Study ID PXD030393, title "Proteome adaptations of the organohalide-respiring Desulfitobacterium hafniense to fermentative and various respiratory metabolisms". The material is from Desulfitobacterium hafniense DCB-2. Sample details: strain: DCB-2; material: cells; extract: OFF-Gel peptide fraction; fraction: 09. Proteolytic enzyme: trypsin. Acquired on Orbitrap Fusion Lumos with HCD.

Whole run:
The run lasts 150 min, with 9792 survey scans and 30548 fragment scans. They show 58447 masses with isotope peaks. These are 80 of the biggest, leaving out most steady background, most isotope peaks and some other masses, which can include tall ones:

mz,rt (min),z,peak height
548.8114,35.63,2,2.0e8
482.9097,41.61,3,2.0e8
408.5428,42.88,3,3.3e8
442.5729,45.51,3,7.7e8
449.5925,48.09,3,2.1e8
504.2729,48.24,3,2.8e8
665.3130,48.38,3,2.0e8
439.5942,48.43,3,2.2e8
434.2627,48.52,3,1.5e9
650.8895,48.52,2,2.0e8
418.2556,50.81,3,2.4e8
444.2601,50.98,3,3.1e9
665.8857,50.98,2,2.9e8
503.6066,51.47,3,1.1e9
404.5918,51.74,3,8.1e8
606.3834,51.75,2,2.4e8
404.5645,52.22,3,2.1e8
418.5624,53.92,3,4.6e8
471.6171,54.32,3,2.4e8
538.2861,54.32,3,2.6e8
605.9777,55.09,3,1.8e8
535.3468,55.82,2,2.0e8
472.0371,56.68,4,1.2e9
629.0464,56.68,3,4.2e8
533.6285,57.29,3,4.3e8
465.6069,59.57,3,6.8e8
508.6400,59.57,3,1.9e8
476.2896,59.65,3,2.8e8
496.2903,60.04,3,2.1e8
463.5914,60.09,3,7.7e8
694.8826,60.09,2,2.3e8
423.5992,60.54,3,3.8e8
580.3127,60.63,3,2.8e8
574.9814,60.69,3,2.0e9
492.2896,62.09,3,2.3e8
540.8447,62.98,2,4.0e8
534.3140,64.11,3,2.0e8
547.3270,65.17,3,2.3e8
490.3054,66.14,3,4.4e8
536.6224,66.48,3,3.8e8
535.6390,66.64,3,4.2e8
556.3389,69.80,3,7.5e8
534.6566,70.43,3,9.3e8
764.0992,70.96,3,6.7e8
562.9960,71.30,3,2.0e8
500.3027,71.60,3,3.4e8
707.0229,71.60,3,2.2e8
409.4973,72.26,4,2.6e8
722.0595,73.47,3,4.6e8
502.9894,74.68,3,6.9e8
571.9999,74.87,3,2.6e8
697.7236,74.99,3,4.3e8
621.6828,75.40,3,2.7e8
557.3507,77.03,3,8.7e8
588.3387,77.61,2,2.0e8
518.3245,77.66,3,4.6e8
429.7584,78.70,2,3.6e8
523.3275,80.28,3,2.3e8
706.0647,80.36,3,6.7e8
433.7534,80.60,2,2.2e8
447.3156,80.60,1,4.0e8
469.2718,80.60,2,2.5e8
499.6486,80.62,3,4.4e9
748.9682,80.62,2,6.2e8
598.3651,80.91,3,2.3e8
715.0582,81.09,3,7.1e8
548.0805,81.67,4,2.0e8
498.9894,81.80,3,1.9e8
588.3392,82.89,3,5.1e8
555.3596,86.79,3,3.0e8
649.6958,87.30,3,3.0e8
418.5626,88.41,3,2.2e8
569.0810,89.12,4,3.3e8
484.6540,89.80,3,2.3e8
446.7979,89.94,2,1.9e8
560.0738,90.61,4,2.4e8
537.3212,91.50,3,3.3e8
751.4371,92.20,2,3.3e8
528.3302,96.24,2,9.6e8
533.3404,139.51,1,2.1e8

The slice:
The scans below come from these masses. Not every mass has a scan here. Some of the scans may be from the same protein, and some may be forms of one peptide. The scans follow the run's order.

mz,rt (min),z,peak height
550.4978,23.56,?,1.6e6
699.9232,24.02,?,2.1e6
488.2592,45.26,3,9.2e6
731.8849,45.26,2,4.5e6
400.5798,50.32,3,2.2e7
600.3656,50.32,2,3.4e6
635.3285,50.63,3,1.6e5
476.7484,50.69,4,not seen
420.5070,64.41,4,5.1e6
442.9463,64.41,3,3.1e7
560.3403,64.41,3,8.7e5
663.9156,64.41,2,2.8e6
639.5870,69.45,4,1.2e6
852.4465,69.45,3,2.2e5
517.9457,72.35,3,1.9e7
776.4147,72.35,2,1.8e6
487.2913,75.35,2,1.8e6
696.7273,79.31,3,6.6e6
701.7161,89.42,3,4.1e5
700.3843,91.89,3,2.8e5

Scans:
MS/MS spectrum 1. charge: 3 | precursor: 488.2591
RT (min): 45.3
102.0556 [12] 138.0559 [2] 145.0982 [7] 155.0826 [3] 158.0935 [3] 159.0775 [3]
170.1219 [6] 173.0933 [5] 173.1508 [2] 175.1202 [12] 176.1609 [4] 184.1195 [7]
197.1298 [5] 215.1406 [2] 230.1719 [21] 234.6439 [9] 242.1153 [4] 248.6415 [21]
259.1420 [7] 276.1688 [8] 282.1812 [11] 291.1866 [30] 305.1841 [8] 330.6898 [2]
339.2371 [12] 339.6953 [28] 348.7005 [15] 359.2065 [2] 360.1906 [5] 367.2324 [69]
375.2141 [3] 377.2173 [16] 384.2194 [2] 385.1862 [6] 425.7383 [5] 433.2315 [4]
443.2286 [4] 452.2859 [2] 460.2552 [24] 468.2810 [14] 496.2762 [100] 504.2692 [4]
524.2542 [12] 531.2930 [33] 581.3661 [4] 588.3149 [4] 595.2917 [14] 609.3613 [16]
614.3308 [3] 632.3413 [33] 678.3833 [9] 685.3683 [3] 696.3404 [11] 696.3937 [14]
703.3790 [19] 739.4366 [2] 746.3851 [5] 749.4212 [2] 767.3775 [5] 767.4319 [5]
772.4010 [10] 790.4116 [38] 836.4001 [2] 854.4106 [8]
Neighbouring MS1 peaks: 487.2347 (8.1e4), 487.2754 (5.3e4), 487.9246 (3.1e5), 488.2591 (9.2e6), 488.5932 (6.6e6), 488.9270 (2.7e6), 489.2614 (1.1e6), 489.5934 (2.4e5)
Annotated peaks: y1 +R (175.1202) | y2 +T (276.1688) | y3 +T (377.2173) | y4 +M(+15.99) (524.2542) | y5 +A (595.2917) | y6 +T (696.3404) | y7 +A (767.3775) | y8 +S (854.4106) | b1 +(+229.16)-H (367.2324) | b1(2+) (184.1195) | b2 +E (496.2762) | b2(2+) (248.6415) | b3 +I (609.3613) | b3(2+) (305.1841) | b4 +S (696.3937) | b4(2+) (348.7005) | b5 +A (767.4319) | b5(2+) (384.2194) | y1-NH3 (158.0935) | y2-NH3 (259.1420) | y3-H2O (359.2065) | y3-NH3 (360.1906) | y4-CH4SO (460.2552) | y5-CH4SO (531.2930) | y6-CH4SO (632.3413) | y7-CH4SO (703.3790) | y8-CH4SO (790.4116) | y8-H2O (836.4001) | b4-H2O (678.3833) | b4-H2O(2+) (339.6953) | b5-H2O (749.4212) | b5-H2O(2+) (375.2141) | b6-H2O(2+) (425.7383) | a1 (339.2371) | a2 (468.2810) | a3 (581.3661) | a5 (739.4366) | int. AT-CO (145.0982) | int. AT-H2O (155.0826) | int. SA (159.0775) | int. AT (173.0933) | E immonium (102.0556) | tag ion (230.1719)
Leading candidate: (+229.16)-HEISATAM(+15.99)TTR
ID confidence: 99%
Other contenders: -
Source protein: RNA polymerase, sigma-24 subunit, ECF subfamily (Dhaf_3811, B8FRR7)

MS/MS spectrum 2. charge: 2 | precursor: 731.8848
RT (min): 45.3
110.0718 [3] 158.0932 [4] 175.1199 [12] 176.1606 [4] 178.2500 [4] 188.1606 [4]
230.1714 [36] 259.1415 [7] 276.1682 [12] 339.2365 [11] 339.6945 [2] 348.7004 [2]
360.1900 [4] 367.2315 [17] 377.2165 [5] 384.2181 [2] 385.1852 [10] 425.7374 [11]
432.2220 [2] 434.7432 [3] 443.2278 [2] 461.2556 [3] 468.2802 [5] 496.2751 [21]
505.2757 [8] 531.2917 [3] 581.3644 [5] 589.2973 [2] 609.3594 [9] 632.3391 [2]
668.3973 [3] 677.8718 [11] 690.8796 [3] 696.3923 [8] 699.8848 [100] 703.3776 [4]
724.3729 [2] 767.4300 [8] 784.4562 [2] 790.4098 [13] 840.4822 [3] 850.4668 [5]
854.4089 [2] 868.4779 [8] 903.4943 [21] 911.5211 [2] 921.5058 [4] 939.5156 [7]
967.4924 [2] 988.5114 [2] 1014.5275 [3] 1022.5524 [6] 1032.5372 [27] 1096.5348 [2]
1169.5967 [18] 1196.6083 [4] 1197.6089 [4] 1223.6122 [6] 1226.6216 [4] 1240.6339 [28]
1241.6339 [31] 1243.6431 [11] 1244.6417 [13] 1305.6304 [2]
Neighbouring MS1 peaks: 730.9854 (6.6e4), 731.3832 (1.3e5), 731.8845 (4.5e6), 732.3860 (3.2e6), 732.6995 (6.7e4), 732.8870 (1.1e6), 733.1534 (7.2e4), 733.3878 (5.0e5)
The same neutral mass as scan 1, in a different charge state and at about the same time. Recurring here: that scan's b3, b4, b5, b5(2+), y1, y2, y3 and y8.
Annotated peaks: y1 +R (175.1199) | y2 +T (276.1682) | y3 +T (377.2165) | y8 (854.4089) | y9 +I (967.4924) | y10 +E (1096.5348) | b1 +(+229.16)-H (367.2315) | b2 +E (496.2751) | b3 +I (609.3594) | b4 +S (696.3923) | b5 +A (767.4300) | b5(2+) (384.2181) | b6 +T (868.4779) | b6(2+) (434.7432) | b7 +A (939.5156) | y1-NH3 (158.0932) | y2-NH3 (259.1415) | y3-NH3 (360.1900) | y5-CH4SO (531.2917) | y6-CH4SO (632.3391) | y7-CH4SO (703.3776) | y8-CH4SO (790.4098) | y9-CH4SO (903.4943) | y10-CH4SO (1032.5372) | b6-H2O (850.4668) | b6-H2O(2+) (425.7374) | b7-H2O (921.5058) | b7-H2O(2+) (461.2556) | b8-CH4SO (1022.5524) | b9-H2O (1169.5967) | a1 (339.2365) | a2 (468.2802) | a3 (581.3644) | a4 (668.3973) | a6 (840.4822) | a7 (911.5211) | p-CH4SO(2+) (699.8848) | H immonium (110.0718) | tag ion (230.1714)
Leading candidate: (+229.16)-HEISATAM(+15.99)TTR
ID confidence: 99%
Other contenders: -
Source protein: RNA polymerase, sigma-24 subunit, ECF subfamily (Dhaf_3811, B8FRR7)

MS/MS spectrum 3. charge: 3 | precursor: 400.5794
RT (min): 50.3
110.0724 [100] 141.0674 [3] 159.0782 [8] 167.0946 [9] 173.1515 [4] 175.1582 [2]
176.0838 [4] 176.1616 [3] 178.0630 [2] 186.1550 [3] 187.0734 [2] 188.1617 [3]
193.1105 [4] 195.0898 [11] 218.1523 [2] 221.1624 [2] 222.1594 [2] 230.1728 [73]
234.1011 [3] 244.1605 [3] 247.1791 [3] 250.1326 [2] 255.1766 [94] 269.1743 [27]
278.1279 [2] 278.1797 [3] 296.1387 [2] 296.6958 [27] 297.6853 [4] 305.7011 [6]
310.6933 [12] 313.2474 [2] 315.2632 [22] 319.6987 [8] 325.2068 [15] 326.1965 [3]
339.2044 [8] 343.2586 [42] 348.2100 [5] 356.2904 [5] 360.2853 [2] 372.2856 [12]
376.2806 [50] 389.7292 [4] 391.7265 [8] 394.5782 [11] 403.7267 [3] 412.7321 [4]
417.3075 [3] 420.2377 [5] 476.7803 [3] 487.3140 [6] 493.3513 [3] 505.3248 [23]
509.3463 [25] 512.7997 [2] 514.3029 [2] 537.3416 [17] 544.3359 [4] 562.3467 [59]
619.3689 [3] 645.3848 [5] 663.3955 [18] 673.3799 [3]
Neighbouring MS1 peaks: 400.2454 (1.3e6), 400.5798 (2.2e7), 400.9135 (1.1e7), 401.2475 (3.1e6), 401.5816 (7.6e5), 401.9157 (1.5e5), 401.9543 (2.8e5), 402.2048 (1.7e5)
Annotated peaks: y1 +K(+229.16) (376.2806) | y2 +E (505.3248) | y3 +G (562.3467) | y4 +T (663.3955) | b1 +(+229.16)-L (343.2586) | b3 +GH (537.3416) | b3(2+) (269.1743) | b4(2+) +T (319.6987) | b5(2+) +G (348.2100) | b6(2+) +E (412.7321) | y2-H2O (487.3140) | y2-H2O(2+) (244.1605) | y3-H2O (544.3359) | y4-H2O (645.3848) | y5-H2O(2+) (391.7265) | y6-H2O(2+) (420.2377) | b4-H2O(2+) (310.6933) | b5-H2O(2+) (339.2044) | b6-H2O(2+) (403.7267) | a1 (315.2632) | a2 (372.2856) | a3 (509.3463) | p-H2O(3+) (394.5782) | int. TG-H2O (141.0674) | int. TG (159.0782) | int. GH-CO (167.0946) | int. GE (187.0734) | int. GH (195.0898) | int. GHT-H2O (278.1279) | int. GHT (296.1387) | H immonium (110.0724) | tag ion (230.1728)
Leading candidate: (+229.16)-LGHTGEK(+229.16)
ID confidence: 98%
Other contenders: -
Source protein: Pyruvate, phosphate dikinase (Dhaf_4251, B8FUI7)

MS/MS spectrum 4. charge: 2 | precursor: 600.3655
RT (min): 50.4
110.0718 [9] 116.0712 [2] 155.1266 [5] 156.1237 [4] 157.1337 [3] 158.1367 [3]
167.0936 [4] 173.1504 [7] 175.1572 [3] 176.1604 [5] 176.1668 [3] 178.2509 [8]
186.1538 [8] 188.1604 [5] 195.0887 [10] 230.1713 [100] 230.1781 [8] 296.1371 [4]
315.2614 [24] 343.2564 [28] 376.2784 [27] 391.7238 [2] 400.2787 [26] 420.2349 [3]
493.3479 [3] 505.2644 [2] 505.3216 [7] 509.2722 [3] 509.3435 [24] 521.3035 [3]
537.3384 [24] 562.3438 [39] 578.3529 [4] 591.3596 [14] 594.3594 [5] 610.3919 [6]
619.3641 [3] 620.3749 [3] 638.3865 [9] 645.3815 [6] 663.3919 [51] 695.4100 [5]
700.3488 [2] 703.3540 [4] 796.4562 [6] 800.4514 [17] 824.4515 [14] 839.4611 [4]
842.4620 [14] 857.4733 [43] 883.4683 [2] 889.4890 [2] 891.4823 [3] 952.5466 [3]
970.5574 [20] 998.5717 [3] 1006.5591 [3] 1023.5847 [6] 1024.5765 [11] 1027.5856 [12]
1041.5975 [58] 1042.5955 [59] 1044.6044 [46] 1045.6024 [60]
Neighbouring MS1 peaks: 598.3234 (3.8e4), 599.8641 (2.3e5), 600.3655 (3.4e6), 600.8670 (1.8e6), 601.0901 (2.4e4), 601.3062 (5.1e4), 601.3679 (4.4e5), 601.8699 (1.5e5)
The same neutral mass as scan 3, in a different charge state and at about the same time. The peaks in common include that scan's b1, b3, y1, y2, y3 and y4.
Annotated peaks: y1 +K(+229.16) (376.2784) | y2 +E (505.3216) | y3 +G (562.3438) | y4 +T (663.3919) | y5 +H (800.4514) | y6 +G (857.4733) | b1 +(+229.16)-L (343.2564) | b2 +G (400.2787) | b3 +H (537.3384) | b4 +T (638.3865) | b5 +G (695.4100) | b6 +E (824.4515) | y4-H2O (645.3815) | y5-H2O(2+) (391.7238) | y6-H2O (839.4611) | y6-H2O(2+) (420.2349) | b4-H2O (620.3749) | a1 (315.2614) | a3 (509.3435) | a4 (610.3919) | a6 (796.4562) | p-H2O(2+) (591.3596) | int. GH-CO (167.0936) | int. GH (195.0887) | int. GHT (296.1371) | H immonium (110.0718) | tag ion (230.1713)
Leading candidate: (+229.16)-LGHTGEK(+229.16)
ID confidence: 99%
Other contenders: -
Source protein: Pyruvate, phosphate dikinase (Dhaf_4251, B8FUI7)

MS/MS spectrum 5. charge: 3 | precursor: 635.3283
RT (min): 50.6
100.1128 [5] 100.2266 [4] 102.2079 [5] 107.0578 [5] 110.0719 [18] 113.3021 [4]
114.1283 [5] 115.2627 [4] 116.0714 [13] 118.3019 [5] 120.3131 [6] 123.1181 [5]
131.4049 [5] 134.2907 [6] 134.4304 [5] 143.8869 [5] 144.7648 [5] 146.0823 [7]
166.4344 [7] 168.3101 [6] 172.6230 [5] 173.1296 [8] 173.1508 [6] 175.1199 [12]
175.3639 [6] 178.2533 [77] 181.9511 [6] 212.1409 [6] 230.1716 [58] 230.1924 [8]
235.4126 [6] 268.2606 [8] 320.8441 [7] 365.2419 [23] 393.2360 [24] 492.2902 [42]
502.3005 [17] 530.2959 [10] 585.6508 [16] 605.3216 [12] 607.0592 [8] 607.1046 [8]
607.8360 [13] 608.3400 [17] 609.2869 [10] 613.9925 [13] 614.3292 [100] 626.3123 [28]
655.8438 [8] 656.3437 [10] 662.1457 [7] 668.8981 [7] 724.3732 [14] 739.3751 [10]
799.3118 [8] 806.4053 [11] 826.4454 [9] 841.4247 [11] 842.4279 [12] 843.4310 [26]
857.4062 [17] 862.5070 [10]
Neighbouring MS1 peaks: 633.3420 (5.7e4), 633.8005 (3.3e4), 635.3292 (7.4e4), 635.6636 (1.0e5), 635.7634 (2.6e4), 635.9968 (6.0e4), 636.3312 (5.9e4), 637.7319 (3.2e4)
Annotated peaks: y1 +R (175.1199) | y5 (626.3123) | y6(2+) +K(+229.16) (492.2902) | y8(2+) +ED (614.3292) | b1 +(+229.16)-Y (393.2360) | b2 +H (530.2959) | y5-NH3 (609.2869) | y8-H2O(2+) (605.3216) | b5-CH4SO (857.4062) | a1 (365.2419) | a2 (502.3005) | p-CH4SO(3+) (613.9925) | H immonium (110.0719) | tag ion (230.1716)
Leading candidate: (+229.16)-YHM(+15.99)EDK(+229.16)PPC(+57.02)PR
ID confidence: 98%
Other contenders: -
Source protein: 2-hydroxyglutaryl-CoA dehydratase D-component (Dhaf_1101, B8FZT7)

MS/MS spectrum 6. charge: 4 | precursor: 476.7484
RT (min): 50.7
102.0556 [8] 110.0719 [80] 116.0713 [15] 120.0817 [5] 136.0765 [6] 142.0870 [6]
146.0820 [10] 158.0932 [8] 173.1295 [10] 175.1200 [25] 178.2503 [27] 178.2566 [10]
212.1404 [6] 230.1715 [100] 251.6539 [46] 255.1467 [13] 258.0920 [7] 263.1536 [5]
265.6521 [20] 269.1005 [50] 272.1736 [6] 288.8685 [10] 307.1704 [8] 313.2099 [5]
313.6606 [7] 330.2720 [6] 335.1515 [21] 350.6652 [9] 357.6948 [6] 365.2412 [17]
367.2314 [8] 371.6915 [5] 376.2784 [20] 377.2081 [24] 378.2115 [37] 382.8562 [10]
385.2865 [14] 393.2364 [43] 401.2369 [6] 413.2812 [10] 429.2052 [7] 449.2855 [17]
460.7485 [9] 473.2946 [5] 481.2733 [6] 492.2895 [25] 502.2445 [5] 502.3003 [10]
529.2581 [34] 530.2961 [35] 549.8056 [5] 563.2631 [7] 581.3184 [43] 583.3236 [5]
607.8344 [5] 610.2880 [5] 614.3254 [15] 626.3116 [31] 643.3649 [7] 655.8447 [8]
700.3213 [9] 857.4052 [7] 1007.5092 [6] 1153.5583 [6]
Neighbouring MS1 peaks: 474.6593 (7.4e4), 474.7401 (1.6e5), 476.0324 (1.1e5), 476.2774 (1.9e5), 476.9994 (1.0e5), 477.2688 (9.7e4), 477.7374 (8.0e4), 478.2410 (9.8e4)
The same neutral mass as scan 5, at another charge and at about the same time. The peaks in common include scan 5's b1, b2, y1, y5, y6(2+) and y8(2+).
Annotated peaks: y1 +R (175.1200) | y2 +P (272.1736) | y4 +PC(+57.02) (529.2581) | y5 +P (626.3116) | y5(2+) (313.6606) | y6(2+) +K(+229.16) (492.2895) | y7(2+) +D (549.8056) | y8(2+) +E (614.3254) | b1 +(+229.16)-Y (393.2364) | b2 +H (530.2961) | b2(2+) (265.6521) | y1-NH3 (158.0932) | y2-NH3 (255.1467) | b5-CH4SO (857.4052) | a1 (365.2412) | a2 (502.3003) | p-CH4SO(4+) (460.7485) | E immonium (102.0556) | H immonium (110.0719) | Y immonium (136.0765) | tag ion (230.1715)
Leading candidate: (+229.16)-YHM(+15.99)EDK(+229.16)PPC(+57.02)PR
ID confidence: 99%
Other contenders: -
Source protein: 2-hydroxyglutaryl-CoA dehydratase D-component (Dhaf_1101, B8FZT7)

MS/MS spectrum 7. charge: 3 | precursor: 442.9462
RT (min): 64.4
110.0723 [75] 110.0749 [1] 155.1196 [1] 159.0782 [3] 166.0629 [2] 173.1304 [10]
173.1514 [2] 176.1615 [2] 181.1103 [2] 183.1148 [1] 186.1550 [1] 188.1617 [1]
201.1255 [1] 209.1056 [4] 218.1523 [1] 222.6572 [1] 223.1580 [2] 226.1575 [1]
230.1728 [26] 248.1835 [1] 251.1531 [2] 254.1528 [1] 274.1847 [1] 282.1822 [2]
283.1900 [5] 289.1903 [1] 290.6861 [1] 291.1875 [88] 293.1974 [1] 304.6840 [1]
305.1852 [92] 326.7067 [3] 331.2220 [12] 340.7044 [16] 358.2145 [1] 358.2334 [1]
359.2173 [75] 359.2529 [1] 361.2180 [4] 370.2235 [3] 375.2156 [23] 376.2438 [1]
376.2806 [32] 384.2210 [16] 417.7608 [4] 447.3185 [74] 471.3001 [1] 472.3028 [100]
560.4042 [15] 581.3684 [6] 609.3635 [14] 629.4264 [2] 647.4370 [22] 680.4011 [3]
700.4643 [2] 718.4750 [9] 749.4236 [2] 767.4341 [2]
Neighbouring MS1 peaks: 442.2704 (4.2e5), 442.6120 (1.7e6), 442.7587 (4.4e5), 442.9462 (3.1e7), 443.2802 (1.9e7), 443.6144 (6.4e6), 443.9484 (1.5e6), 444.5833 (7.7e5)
Annotated peaks: y1 +K(+229.16) (376.2806) | y2 +A (447.3185) | y3 +I (560.4042) | y4 +S (647.4370) | y5 +A (718.4750) | b1 +(+229.16)-E (359.2173) | b2 +I (472.3028) | b3 +H (609.3635) | b3(2+) (305.1852) | b4 +A (680.4011) | b4(2+) (340.7044) | b5 +S (767.4341) | b5(2+) (384.2210) | y1-NH3 (359.2529) | y4-H2O (629.4264) | y5-H2O (700.4643) | b5-H2O (749.4236) | b5-H2O(2+) (375.2156) | a1 (331.2220) | a3 (581.3684) | int. AS (159.0782) | int. SI-CO (173.1304) | int. HA-CO (181.1103) | int. SI-H2O (183.1148) | int. SI (201.1255) | int. HA (209.1056) | int. IH-CO (223.1580) | int. IH (251.1531) | H immonium (110.0723) | tag ion (230.1728)
Leading candidate: (+229.16)-EIHASIAK(+229.16)
ID confidence: 99%
Other contenders: -
Source protein: Uncharacterized protein (Dhaf_2679, B8FW93)

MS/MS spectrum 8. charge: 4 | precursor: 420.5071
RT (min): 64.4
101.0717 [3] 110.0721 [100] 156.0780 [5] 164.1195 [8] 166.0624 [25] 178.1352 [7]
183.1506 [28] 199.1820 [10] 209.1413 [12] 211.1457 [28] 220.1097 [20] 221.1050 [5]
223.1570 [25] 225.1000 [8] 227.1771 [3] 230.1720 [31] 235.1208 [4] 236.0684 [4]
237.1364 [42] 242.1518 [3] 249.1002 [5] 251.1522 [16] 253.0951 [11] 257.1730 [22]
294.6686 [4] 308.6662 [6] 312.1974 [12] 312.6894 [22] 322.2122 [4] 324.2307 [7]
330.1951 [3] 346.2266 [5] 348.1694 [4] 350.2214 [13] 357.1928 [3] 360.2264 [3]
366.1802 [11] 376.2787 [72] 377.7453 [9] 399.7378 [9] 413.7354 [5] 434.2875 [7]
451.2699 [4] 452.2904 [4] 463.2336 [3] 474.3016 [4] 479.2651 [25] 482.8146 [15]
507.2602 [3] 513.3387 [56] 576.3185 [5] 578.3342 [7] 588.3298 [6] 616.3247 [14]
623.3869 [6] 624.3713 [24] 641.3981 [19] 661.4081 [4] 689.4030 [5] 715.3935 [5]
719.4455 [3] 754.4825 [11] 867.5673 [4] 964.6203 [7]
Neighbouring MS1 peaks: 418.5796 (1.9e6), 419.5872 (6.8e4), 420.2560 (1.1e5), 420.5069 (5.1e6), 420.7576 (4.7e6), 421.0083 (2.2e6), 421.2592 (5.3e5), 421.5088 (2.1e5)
Annotated peaks: y1 +K(+229.16) (376.2787) | y2 +H (513.3387) | y2(2+) (257.1730) | y3 +Q (641.3981) | y4 +I (754.4825) | y4(2+) (377.7453) | y5 +L (867.5673) | y5(2+) (434.2875) | y6 +P (964.6203) | y6(2+) (482.8146) | y6(3+) (322.2122) | b2 +VH (237.1364) | b3 +I (350.2214) | b5 +LD (578.3342) | b6 +H (715.3935) | y3-H2O (623.3869) | y3-NH3 (624.3713) | y3-NH3(2+) (312.6894) | y6-NH3(2+) (474.3016) | a2 (209.1413) | int. PL-CO (183.1506) | int. IL-CO (199.1820) | int. PL (211.1457) | int. HI-CO (223.1570) | int. DH-CO (225.1000) | int. IL (227.1771) | int. HP (235.1208) | int. IQ (242.1518) | int. HI (251.1522) | int. DH (253.0951) | int. PLI (324.2307) | int. LDH (366.1802) | int. PLIQ (452.2904) | int. LDHP (463.2336) | int. HILD (479.2651) | Q immonium (101.0717) | H immonium (110.0721) | tag ion (230.1720)
Leading candidate: VHILDHPLIQHK(+229.16)
ID confidence: 99%
Other contenders: -
Source protein: Uracil phosphoribosyltransferase (upp, B8FZ68)

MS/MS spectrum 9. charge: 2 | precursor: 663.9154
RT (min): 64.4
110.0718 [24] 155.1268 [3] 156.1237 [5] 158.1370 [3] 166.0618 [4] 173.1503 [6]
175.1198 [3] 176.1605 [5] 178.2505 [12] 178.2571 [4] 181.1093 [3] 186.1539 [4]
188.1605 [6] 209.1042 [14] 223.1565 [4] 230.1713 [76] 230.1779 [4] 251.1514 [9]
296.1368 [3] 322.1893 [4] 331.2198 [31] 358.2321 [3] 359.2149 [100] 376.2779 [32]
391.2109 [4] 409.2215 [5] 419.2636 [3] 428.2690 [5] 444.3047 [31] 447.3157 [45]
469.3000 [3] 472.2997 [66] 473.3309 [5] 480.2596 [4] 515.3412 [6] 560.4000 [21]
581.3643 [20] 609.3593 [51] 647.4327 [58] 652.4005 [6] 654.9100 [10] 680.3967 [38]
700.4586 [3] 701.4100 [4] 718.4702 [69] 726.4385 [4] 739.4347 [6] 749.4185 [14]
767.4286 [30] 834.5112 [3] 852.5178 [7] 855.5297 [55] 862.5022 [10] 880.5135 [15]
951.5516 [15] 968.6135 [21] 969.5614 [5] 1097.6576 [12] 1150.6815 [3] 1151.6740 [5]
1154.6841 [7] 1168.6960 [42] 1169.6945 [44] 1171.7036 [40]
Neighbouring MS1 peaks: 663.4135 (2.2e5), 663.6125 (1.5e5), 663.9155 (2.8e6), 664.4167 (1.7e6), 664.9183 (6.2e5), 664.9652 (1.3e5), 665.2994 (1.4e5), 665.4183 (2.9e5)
Same neutral mass as scan 7, in a different charge state and at about the same time. Recurring here: that scan's b3, b4, b5, y1, y2, y3, y4 and y5.
Annotated peaks: y1 +K(+229.16) (376.2779) | y2 +A (447.3157) | y3 +I (560.4000) | y4 +S (647.4327) | y5 +A (718.4702) | y6 +H (855.5297) | y6(2+) (428.2690) | y7 +I (968.6135) | b1 +(+229.16)-E (359.2149) | b2 +I (472.2997) | b3 +H (609.3593) | b4 +A (680.3967) | b5 +S (767.4286) | b6 +I (880.5135) | b7 +A (951.5516) | y5-H2O (700.4586) | y6-H2O(2+) (419.2636) | b5-H2O (749.4185) | b6-H2O (862.5022) | a1 (331.2198) | a2 (444.3047) | a3 (581.3643) | a4 (652.4005) | a5 (739.4347) | a6 (852.5178) | p-H2O(2+) (654.9100) | int. HA-CO (181.1093) | int. HA (209.1042) | int. IH-CO (223.1565) | int. IH (251.1514) | int. HAS (296.1368) | int. IHA (322.1893) | int. IHAS (409.2215) | H immonium (110.0718) | tag ion (230.1713)
Leading candidate: (+229.16)-EIHASIAK(+229.16)
ID confidence: 99%
Other contenders: -
Source protein: Uncharacterized protein (Dhaf_2679, B8FW93)

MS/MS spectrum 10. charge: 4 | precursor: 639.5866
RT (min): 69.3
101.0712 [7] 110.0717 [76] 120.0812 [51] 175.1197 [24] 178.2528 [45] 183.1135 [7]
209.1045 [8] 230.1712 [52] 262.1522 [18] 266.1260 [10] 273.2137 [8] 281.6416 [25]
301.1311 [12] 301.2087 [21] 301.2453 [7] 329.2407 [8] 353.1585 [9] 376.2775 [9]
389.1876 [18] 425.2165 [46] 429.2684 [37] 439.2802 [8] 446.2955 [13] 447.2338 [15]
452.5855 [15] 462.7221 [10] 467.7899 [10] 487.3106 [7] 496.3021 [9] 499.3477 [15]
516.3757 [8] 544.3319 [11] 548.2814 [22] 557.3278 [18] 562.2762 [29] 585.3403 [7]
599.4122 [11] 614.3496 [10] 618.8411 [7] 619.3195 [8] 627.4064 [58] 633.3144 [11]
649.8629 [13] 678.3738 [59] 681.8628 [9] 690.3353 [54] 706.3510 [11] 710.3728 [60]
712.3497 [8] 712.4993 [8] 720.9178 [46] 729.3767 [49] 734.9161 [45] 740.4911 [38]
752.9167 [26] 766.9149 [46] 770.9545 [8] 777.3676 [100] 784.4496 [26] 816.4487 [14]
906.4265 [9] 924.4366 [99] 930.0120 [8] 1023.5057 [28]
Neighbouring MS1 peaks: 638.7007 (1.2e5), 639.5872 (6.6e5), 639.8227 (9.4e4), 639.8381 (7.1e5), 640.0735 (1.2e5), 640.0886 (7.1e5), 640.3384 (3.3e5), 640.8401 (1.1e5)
Annotated peaks: y1 +R (175.1197) | y2 +S (262.1522) | y3 +Y (425.2165) | y4 +H (562.2762) | y4(2+) (281.6416) | y5 +A (633.3144) | y6 +G (690.3353) | y7 +S (777.3676) | y7(2+) (389.1876) | y8 +F (924.4366) | y8(2+) (462.7221) | y9 +V (1023.5057) | b1 +(+229.16)-A (301.2087) | b2 +Q (429.2684) | b3 +Q (557.3278) | b4 +G (614.3496) | b5 +D (729.3767) | b8(2+) +M(+15.99)K(+229.16)E (681.8628) | b9(2+) +G (710.3728) | b10(2+) +L (766.9149) | b11(2+) +V (816.4487) | y8-H2O (906.4265) | b5-NH3 (712.3497) | a1 (273.2137) | int. AH (209.1045) | int. GAH (266.1260) | int. HY (301.1311) | int. SGAH (353.1585) | int. K(+229.16)E (487.3106) | int. K(+229.16)EG (544.3319) | Q immonium (101.0712) | H immonium (110.0717) | F immonium (120.0812) | tag ion (230.1712)
Leading candidate: (+229.16)-AQQGDM(+15.99)K(+229.16)EGLVFSGAHYSR
ID confidence: 99%
Other contenders: -
Source protein: Probable nitronate monooxygenase (Dhaf_3815, B8FRS1)

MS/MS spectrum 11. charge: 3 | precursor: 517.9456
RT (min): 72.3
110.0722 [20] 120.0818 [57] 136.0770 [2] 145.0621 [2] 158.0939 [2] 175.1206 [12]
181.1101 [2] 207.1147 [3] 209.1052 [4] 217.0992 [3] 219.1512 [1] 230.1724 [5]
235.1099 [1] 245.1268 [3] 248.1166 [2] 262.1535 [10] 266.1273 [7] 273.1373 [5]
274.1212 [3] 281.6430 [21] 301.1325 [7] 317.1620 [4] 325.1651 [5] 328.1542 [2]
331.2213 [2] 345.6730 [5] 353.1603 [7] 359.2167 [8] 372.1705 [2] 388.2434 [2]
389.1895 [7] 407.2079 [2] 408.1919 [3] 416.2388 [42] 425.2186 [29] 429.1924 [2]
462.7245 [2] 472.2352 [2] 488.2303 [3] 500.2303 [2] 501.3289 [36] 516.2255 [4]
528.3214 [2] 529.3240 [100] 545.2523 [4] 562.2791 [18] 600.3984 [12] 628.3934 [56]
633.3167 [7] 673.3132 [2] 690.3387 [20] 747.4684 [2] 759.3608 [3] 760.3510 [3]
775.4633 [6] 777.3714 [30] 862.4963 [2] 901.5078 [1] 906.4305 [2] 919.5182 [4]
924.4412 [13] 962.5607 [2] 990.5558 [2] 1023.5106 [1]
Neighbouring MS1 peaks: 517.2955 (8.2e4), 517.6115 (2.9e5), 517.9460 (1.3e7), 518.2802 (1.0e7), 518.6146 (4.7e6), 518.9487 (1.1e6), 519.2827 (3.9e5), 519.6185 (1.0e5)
Against scan 10, the neutral mass is about 1003.50 Da lighter. The peaks in common include scan 10's y4(2+), y5, y6, y7, y7(2+), y8, y8(2+) and y9.
Annotated peaks: y1 +R (175.1206) | y2 +S (262.1535) | y3 +Y (425.2186) | y4 +H (562.2791) | y4(2+) (281.6430) | y5 +A (633.3167) | y5(2+) (317.1620) | y6 +G (690.3387) | y6(2+) (345.6730) | y7 +S (777.3714) | y7(2+) (389.1895) | y8 +F (924.4412) | y8(2+) (462.7245) | y9 +V (1023.5106) | b1 +(+229.16)-E (359.2167) | b2 +G (416.2388) | b3 +L (529.3240) | b4 +V (628.3934) | b5 +F (775.4633) | b6 +S (862.4963) | b7 +G (919.5182) | b8 +A (990.5558) | y1-NH3 (158.0939) | y2-NH3 (245.1268) | y3-H2O (407.2079) | y3-NH3 (408.1919) | y4-NH3 (545.2523) | y6-NH3 (673.3132) | y7-H2O (759.3608) | y7-NH3 (760.3510) | y8-H2O (906.4305) | b7-H2O (901.5078) | a1 (331.2213) | a2 (388.2434) | a3 (501.3289) | a4 (600.3984) | a5 (747.4684) | a8 (962.5607) | int. SG (145.0621) | int. AH-CO (181.1101) | int. FS-CO (207.1147) | int. AH (209.1052) | int. FS-H2O (217.0992) | int. FS (235.1099) | int. GAH (266.1273) | int. HY-CO (273.1373) | int. HY (301.1325) | int. SGAH (353.1603) | int. AHY (372.1705) | int. GAHY (429.1924) | H immonium (110.0722) | F immonium (120.0818) | Y immonium (136.0770) | tag ion (230.1724)
Leading candidate: (+229.16)-EGLVFSGAHYSR
ID confidence: 99%
Other contenders: -
Source protein: Probable nitronate monooxygenase (Dhaf_3815, B8FRS1)

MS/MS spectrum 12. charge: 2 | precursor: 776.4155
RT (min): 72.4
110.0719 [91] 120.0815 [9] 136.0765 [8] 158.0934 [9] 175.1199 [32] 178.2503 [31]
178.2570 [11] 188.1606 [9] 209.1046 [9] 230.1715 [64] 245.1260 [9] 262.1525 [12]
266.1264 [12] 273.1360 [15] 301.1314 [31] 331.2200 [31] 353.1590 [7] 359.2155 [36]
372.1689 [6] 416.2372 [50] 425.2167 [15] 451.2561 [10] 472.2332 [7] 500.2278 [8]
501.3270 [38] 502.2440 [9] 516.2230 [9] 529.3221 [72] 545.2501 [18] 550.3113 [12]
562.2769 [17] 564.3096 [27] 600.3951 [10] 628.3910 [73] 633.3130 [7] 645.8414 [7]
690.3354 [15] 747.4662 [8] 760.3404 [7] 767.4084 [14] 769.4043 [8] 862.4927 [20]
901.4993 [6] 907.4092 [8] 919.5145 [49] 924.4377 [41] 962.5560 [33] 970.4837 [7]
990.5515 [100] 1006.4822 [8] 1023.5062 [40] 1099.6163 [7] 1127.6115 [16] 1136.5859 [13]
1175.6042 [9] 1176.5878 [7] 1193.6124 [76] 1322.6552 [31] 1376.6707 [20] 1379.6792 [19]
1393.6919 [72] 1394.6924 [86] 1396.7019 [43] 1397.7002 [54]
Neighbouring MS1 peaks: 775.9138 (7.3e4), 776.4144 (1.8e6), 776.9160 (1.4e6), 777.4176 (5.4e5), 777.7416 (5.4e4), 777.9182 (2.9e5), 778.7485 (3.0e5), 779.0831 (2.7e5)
Same neutral mass as scan 11, in a different charge state and at about the same time. Shared peaks include that scan's y1, y2, y3, y4, y5, y6, y8 and y9.
Annotated peaks: y1 +R (175.1199) | y2 +S (262.1525) | y3 +Y (425.2167) | y4 +H (562.2769) | y5 +A (633.3130) | y6 +G (690.3354) | y8 +FS (924.4377) | y9 +V (1023.5062) | y10 +L (1136.5859) | y11 +G (1193.6124) | b1 +(+229.16)-E (359.2155) | b2 +G (416.2372) | b3 +L (529.3221) | b4 +V (628.3910) | b6 +FS (862.4927) | b7 +G (919.5145) | b8 +A (990.5515) | b9 +H (1127.6115) | b9(2+) (564.3096) | b10(2+) +Y (645.8414) | y1-NH3 (158.0934) | y2-NH3 (245.1260) | y4-NH3 (545.2501) | y7-NH3 (760.3404) | y8-NH3 (907.4092) | y9-NH3 (1006.4822) | y11-H2O (1175.6042) | y11-NH3 (1176.5878) | b7-H2O (901.4993) | a1 (331.2200) | a3 (501.3270) | a4 (600.3951) | a8 (962.5560) | a9 (1099.6163) | p-H2O(2+) (767.4084) | int. AH (209.1046) | int. GAH (266.1264) | int. HY-CO (273.1360) | int. HY (301.1314) | int. SGAH (353.1590) | int. AHY (372.1689) | H immonium (110.0719) | F immonium (120.0815) | Y immonium (136.0765) | tag ion (230.1715)
Leading candidate: (+229.16)-EGLVFSGAHYSR
ID confidence: 99%
Other contenders: -
Source protein: Probable nitronate monooxygenase (Dhaf_3815, B8FRS1)

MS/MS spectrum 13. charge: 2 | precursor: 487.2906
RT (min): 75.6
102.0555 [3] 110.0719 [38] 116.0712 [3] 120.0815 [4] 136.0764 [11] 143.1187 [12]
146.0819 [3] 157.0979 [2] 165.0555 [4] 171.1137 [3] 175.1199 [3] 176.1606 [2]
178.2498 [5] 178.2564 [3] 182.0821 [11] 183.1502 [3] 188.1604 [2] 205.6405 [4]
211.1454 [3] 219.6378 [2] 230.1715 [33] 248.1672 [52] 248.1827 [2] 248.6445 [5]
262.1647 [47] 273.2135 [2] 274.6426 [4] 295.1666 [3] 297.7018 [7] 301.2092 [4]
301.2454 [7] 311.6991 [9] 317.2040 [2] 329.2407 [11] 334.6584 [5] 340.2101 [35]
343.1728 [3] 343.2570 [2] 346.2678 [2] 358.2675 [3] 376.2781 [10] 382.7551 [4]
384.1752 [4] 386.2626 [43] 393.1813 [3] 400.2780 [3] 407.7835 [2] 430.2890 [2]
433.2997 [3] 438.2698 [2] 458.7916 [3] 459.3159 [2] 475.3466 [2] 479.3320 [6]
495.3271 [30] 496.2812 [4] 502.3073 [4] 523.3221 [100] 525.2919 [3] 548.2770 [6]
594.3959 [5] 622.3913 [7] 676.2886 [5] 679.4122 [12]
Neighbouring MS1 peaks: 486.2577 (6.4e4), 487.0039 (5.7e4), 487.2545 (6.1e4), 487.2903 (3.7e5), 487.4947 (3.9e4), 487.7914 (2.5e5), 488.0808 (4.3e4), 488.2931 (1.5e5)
Annotated peaks: y1 +Y (182.0821) | y2 +L (295.1666) | b1 +(+229.16)-V (329.2407) | b2 +G (386.2626) | b3 +H (523.3221) | b4 +V (622.3913) | b4(2+) (311.6991) | b5 +G (679.4122) | b5(2+) (340.2101) | a1 (301.2454) | a2 (358.2675) | a3 (495.3271) | a4 (594.3959) | int. GL-CO (143.1187) | int. VG (157.0979) | int. GL (171.1137) | H immonium (110.0719) | Y immonium (136.0764) | tag ion (230.1715)
Leading candidate: (+229.16)-VGHVGLY
ID confidence: 95%
Other contenders: -
Source protein: Uracil phosphoribosyltransferase (upp, B8FZ68)

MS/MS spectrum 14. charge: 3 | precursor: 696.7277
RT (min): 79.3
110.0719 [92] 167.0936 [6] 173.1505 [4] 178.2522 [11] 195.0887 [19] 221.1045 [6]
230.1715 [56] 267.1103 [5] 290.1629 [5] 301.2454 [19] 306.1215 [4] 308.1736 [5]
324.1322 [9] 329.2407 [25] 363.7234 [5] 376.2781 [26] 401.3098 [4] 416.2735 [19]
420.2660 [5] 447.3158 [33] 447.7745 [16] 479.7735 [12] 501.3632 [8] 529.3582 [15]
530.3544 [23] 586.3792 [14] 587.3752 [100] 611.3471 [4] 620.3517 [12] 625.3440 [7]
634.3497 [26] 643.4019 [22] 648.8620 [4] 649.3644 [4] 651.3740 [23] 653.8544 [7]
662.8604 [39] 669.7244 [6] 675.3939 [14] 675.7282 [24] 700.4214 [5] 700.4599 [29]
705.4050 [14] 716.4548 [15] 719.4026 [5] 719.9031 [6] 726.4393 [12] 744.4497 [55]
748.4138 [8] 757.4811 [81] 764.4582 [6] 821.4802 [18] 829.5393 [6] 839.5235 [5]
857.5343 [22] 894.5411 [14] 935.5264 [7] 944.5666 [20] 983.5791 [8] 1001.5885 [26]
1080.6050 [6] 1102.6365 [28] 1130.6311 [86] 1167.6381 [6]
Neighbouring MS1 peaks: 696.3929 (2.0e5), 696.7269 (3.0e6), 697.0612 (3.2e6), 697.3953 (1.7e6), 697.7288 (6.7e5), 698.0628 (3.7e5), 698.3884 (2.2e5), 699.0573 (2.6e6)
Annotated peaks: none
Leading candidate: no peptide assigned

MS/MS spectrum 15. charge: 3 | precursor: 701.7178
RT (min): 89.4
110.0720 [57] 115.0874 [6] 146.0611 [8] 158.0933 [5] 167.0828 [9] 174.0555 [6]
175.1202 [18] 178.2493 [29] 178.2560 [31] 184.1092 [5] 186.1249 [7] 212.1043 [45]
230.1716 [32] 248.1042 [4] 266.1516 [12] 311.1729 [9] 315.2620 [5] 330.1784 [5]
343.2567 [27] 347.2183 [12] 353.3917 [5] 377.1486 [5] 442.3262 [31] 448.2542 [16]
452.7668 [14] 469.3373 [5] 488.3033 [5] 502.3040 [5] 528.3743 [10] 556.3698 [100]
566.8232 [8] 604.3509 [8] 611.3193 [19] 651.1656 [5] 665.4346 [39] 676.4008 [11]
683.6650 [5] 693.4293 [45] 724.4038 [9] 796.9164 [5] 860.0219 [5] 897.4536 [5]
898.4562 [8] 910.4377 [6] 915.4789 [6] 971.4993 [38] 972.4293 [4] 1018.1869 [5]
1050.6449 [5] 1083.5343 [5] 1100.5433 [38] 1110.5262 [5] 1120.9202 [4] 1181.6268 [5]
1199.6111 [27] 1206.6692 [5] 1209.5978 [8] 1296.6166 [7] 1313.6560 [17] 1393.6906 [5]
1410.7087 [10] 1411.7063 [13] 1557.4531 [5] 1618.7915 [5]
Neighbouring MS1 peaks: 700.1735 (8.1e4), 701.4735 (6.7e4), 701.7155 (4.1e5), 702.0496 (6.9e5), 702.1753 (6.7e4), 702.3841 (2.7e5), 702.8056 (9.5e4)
Annotated peaks: y1 +R (175.1202) | y4 +TTA (448.2542) | y5 +Y (611.3193) | y6 +L (724.4038) | y8 +GW(+3.99) (971.4993) | y9 +E (1100.5433) | y10 +V (1199.6111) | y11 +N (1313.6560) | y12 +P (1410.7087) | b1 +(+229.16)-L (343.2567) | b2 +V (442.3262) | b3 +N (556.3698) | b4 +H (693.4293) | b4(2+) (347.2183) | b6(2+) +PN (452.7668) | b7(2+) +V (502.3040) | b8(2+) +E (566.8232) | y1-NH3 (158.0933) | y3-NH3 (330.1784) | y7-NH3 (897.4536) | y12-NH3 (1393.6906) | b4-NH3 (676.4008) | a1 (315.2620) | a3 (528.3743) | a4 (665.4346) | int. PN-CO (184.1092) | int. PN (212.1043) | int. GW(+3.99) (248.1042) | int. PNV (311.1729) | int. EGW(+3.99) (377.1486) | H immonium (110.0720) | tag ion (230.1716) | y12 M+1 (1411.7063)
Leading candidate: (+229.16)-LVNHPNVEGW(+3.99)LYTTAR
ID confidence: 90%
Other contenders: -
Source protein: RNA polymerase, sigma-24 subunit, ECF subfamily (Dhaf_3811, B8FRR7)

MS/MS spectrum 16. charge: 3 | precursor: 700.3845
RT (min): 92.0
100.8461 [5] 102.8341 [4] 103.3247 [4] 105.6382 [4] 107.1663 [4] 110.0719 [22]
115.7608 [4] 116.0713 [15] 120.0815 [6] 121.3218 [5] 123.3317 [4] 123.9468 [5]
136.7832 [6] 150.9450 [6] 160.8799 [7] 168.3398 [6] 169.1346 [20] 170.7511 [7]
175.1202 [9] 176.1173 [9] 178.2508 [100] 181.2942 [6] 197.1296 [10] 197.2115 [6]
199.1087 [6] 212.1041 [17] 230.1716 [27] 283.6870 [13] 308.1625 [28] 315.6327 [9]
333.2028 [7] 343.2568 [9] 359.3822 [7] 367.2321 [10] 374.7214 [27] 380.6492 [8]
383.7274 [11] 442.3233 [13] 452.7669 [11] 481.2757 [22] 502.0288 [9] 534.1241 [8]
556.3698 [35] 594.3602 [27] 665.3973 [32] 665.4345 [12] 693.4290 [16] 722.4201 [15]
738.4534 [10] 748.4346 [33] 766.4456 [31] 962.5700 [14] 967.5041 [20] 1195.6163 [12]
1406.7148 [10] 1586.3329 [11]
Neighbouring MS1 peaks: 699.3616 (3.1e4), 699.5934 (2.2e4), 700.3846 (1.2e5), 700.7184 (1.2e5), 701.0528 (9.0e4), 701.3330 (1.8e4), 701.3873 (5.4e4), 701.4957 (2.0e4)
Against scan 15, the neutral mass is about 4.00 Da lighter. Recurring here: scan 15's b1, b2, b3, b4, b6(2+) and y1. Moved by the same mass: scan 15's y8 to 967.5041, y10 to 1195.6163, y12 to 1406.7148.
Annotated peaks: y1 +R (175.1202) | y8 (967.5041) | y10 +VE (1195.6163) | y12 +PN (1406.7148) | b1 +(+229.16)-L (343.2568) | b2 +V (442.3233) | b3 +N (556.3698) | b4 +H (693.4290) | b6(2+) +PN (452.7669) | a4 (665.4345) | H immonium (110.0719) | tag ion (230.1716)
Leading candidate: (+229.16)-LVNHPNVEGWLYTTAR
ID confidence: 90%
Other contenders: -
Source protein: RNA polymerase, sigma-24 subunit, ECF subfamily (Dhaf_3811, B8FRR7)

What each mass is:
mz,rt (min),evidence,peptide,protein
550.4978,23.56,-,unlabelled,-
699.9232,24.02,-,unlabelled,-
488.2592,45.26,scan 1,(+229.16)-HEISATAM(+15.99)TTR,"RNA polymerase, sigma-24 subunit, ECF subfamily (B8FRR7)"
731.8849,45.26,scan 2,(+229.16)-HEISATAM(+15.99)TTR,"RNA polymerase, sigma-24 subunit, ECF subfamily (B8FRR7)"
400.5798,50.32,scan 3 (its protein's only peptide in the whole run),(+229.16)-LGHTGEK(+229.16),"Pyruvate, phosphate dikinase (B8FUI7) (rests on one peptide)"
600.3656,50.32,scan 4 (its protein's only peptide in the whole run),(+229.16)-LGHTGEK(+229.16),"Pyruvate, phosphate dikinase (B8FUI7) (rests on one peptide)"
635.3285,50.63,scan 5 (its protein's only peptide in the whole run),(+229.16)-YHM(+15.99)EDK(+229.16)PPC(+57.02)PR,2-hydroxyglutaryl-CoA dehydratase D-component (B8FZT7) (rests on one peptide)
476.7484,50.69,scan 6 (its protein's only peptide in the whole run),(+229.16)-YHM(+15.99)EDK(+229.16)PPC(+57.02)PR,2-hydroxyglutaryl-CoA dehydratase D-component (B8FZT7) (rests on one peptide)
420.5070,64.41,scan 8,VHILDHPLIQHK(+229.16),upp
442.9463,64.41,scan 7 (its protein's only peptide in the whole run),(+229.16)-EIHASIAK(+229.16),Uncharacterized protein (B8FW93) (rests on one peptide)
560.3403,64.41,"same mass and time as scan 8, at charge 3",VHILDHPLIQHK(+229.16),upp
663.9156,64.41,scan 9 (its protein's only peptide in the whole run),(+229.16)-EIHASIAK(+229.16),Uncharacterized protein (B8FW93) (rests on one peptide)
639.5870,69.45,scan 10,(+229.16)-AQQGDM(+15.99)K(+229.16)EGLVFSGAHYSR,Probable nitronate monooxygenase (B8FRS1)
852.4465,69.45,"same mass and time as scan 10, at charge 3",(+229.16)-AQQGDM(+15.99)K(+229.16)EGLVFSGAHYSR,Probable nitronate monooxygenase (B8FRS1)
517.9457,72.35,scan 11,(+229.16)-EGLVFSGAHYSR,Probable nitronate monooxygenase (B8FRS1)
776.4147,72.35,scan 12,(+229.16)-EGLVFSGAHYSR,Probable nitronate monooxygenase (B8FRS1)
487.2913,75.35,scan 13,(+229.16)-VGHVGLY,upp
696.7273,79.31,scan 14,unlabelled,-
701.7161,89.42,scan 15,(+229.16)-LVNHPNVEGW(+3.99)LYTTAR,"RNA polymerase, sigma-24 subunit, ECF subfamily (B8FRR7)"
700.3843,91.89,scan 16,(+229.16)-LVNHPNVEGWLYTTAR,"RNA polymerase, sigma-24 subunit, ECF subfamily (B8FRR7)"

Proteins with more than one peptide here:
- Scans 1, 2, 15 and 16: 2 peptides of RNA polymerase, sigma-24 subunit, ECF subfamily (Dhaf_3811, B8FRR7). These scans cover residues 60-75 and 156-166 of its 184 residues.
- Scans 8 and 13: 2 peptides of Uracil phosphoribosyltransferase (upp, B8FZ68). These scans cover residues 4-15 and 97-103 of its 209 residues.
- Scans 10, 11 and 12: 2 peptides of Probable nitronate monooxygenase (Dhaf_3815, B8FRS1). These scans cover residues 275-293 of its 314 residues.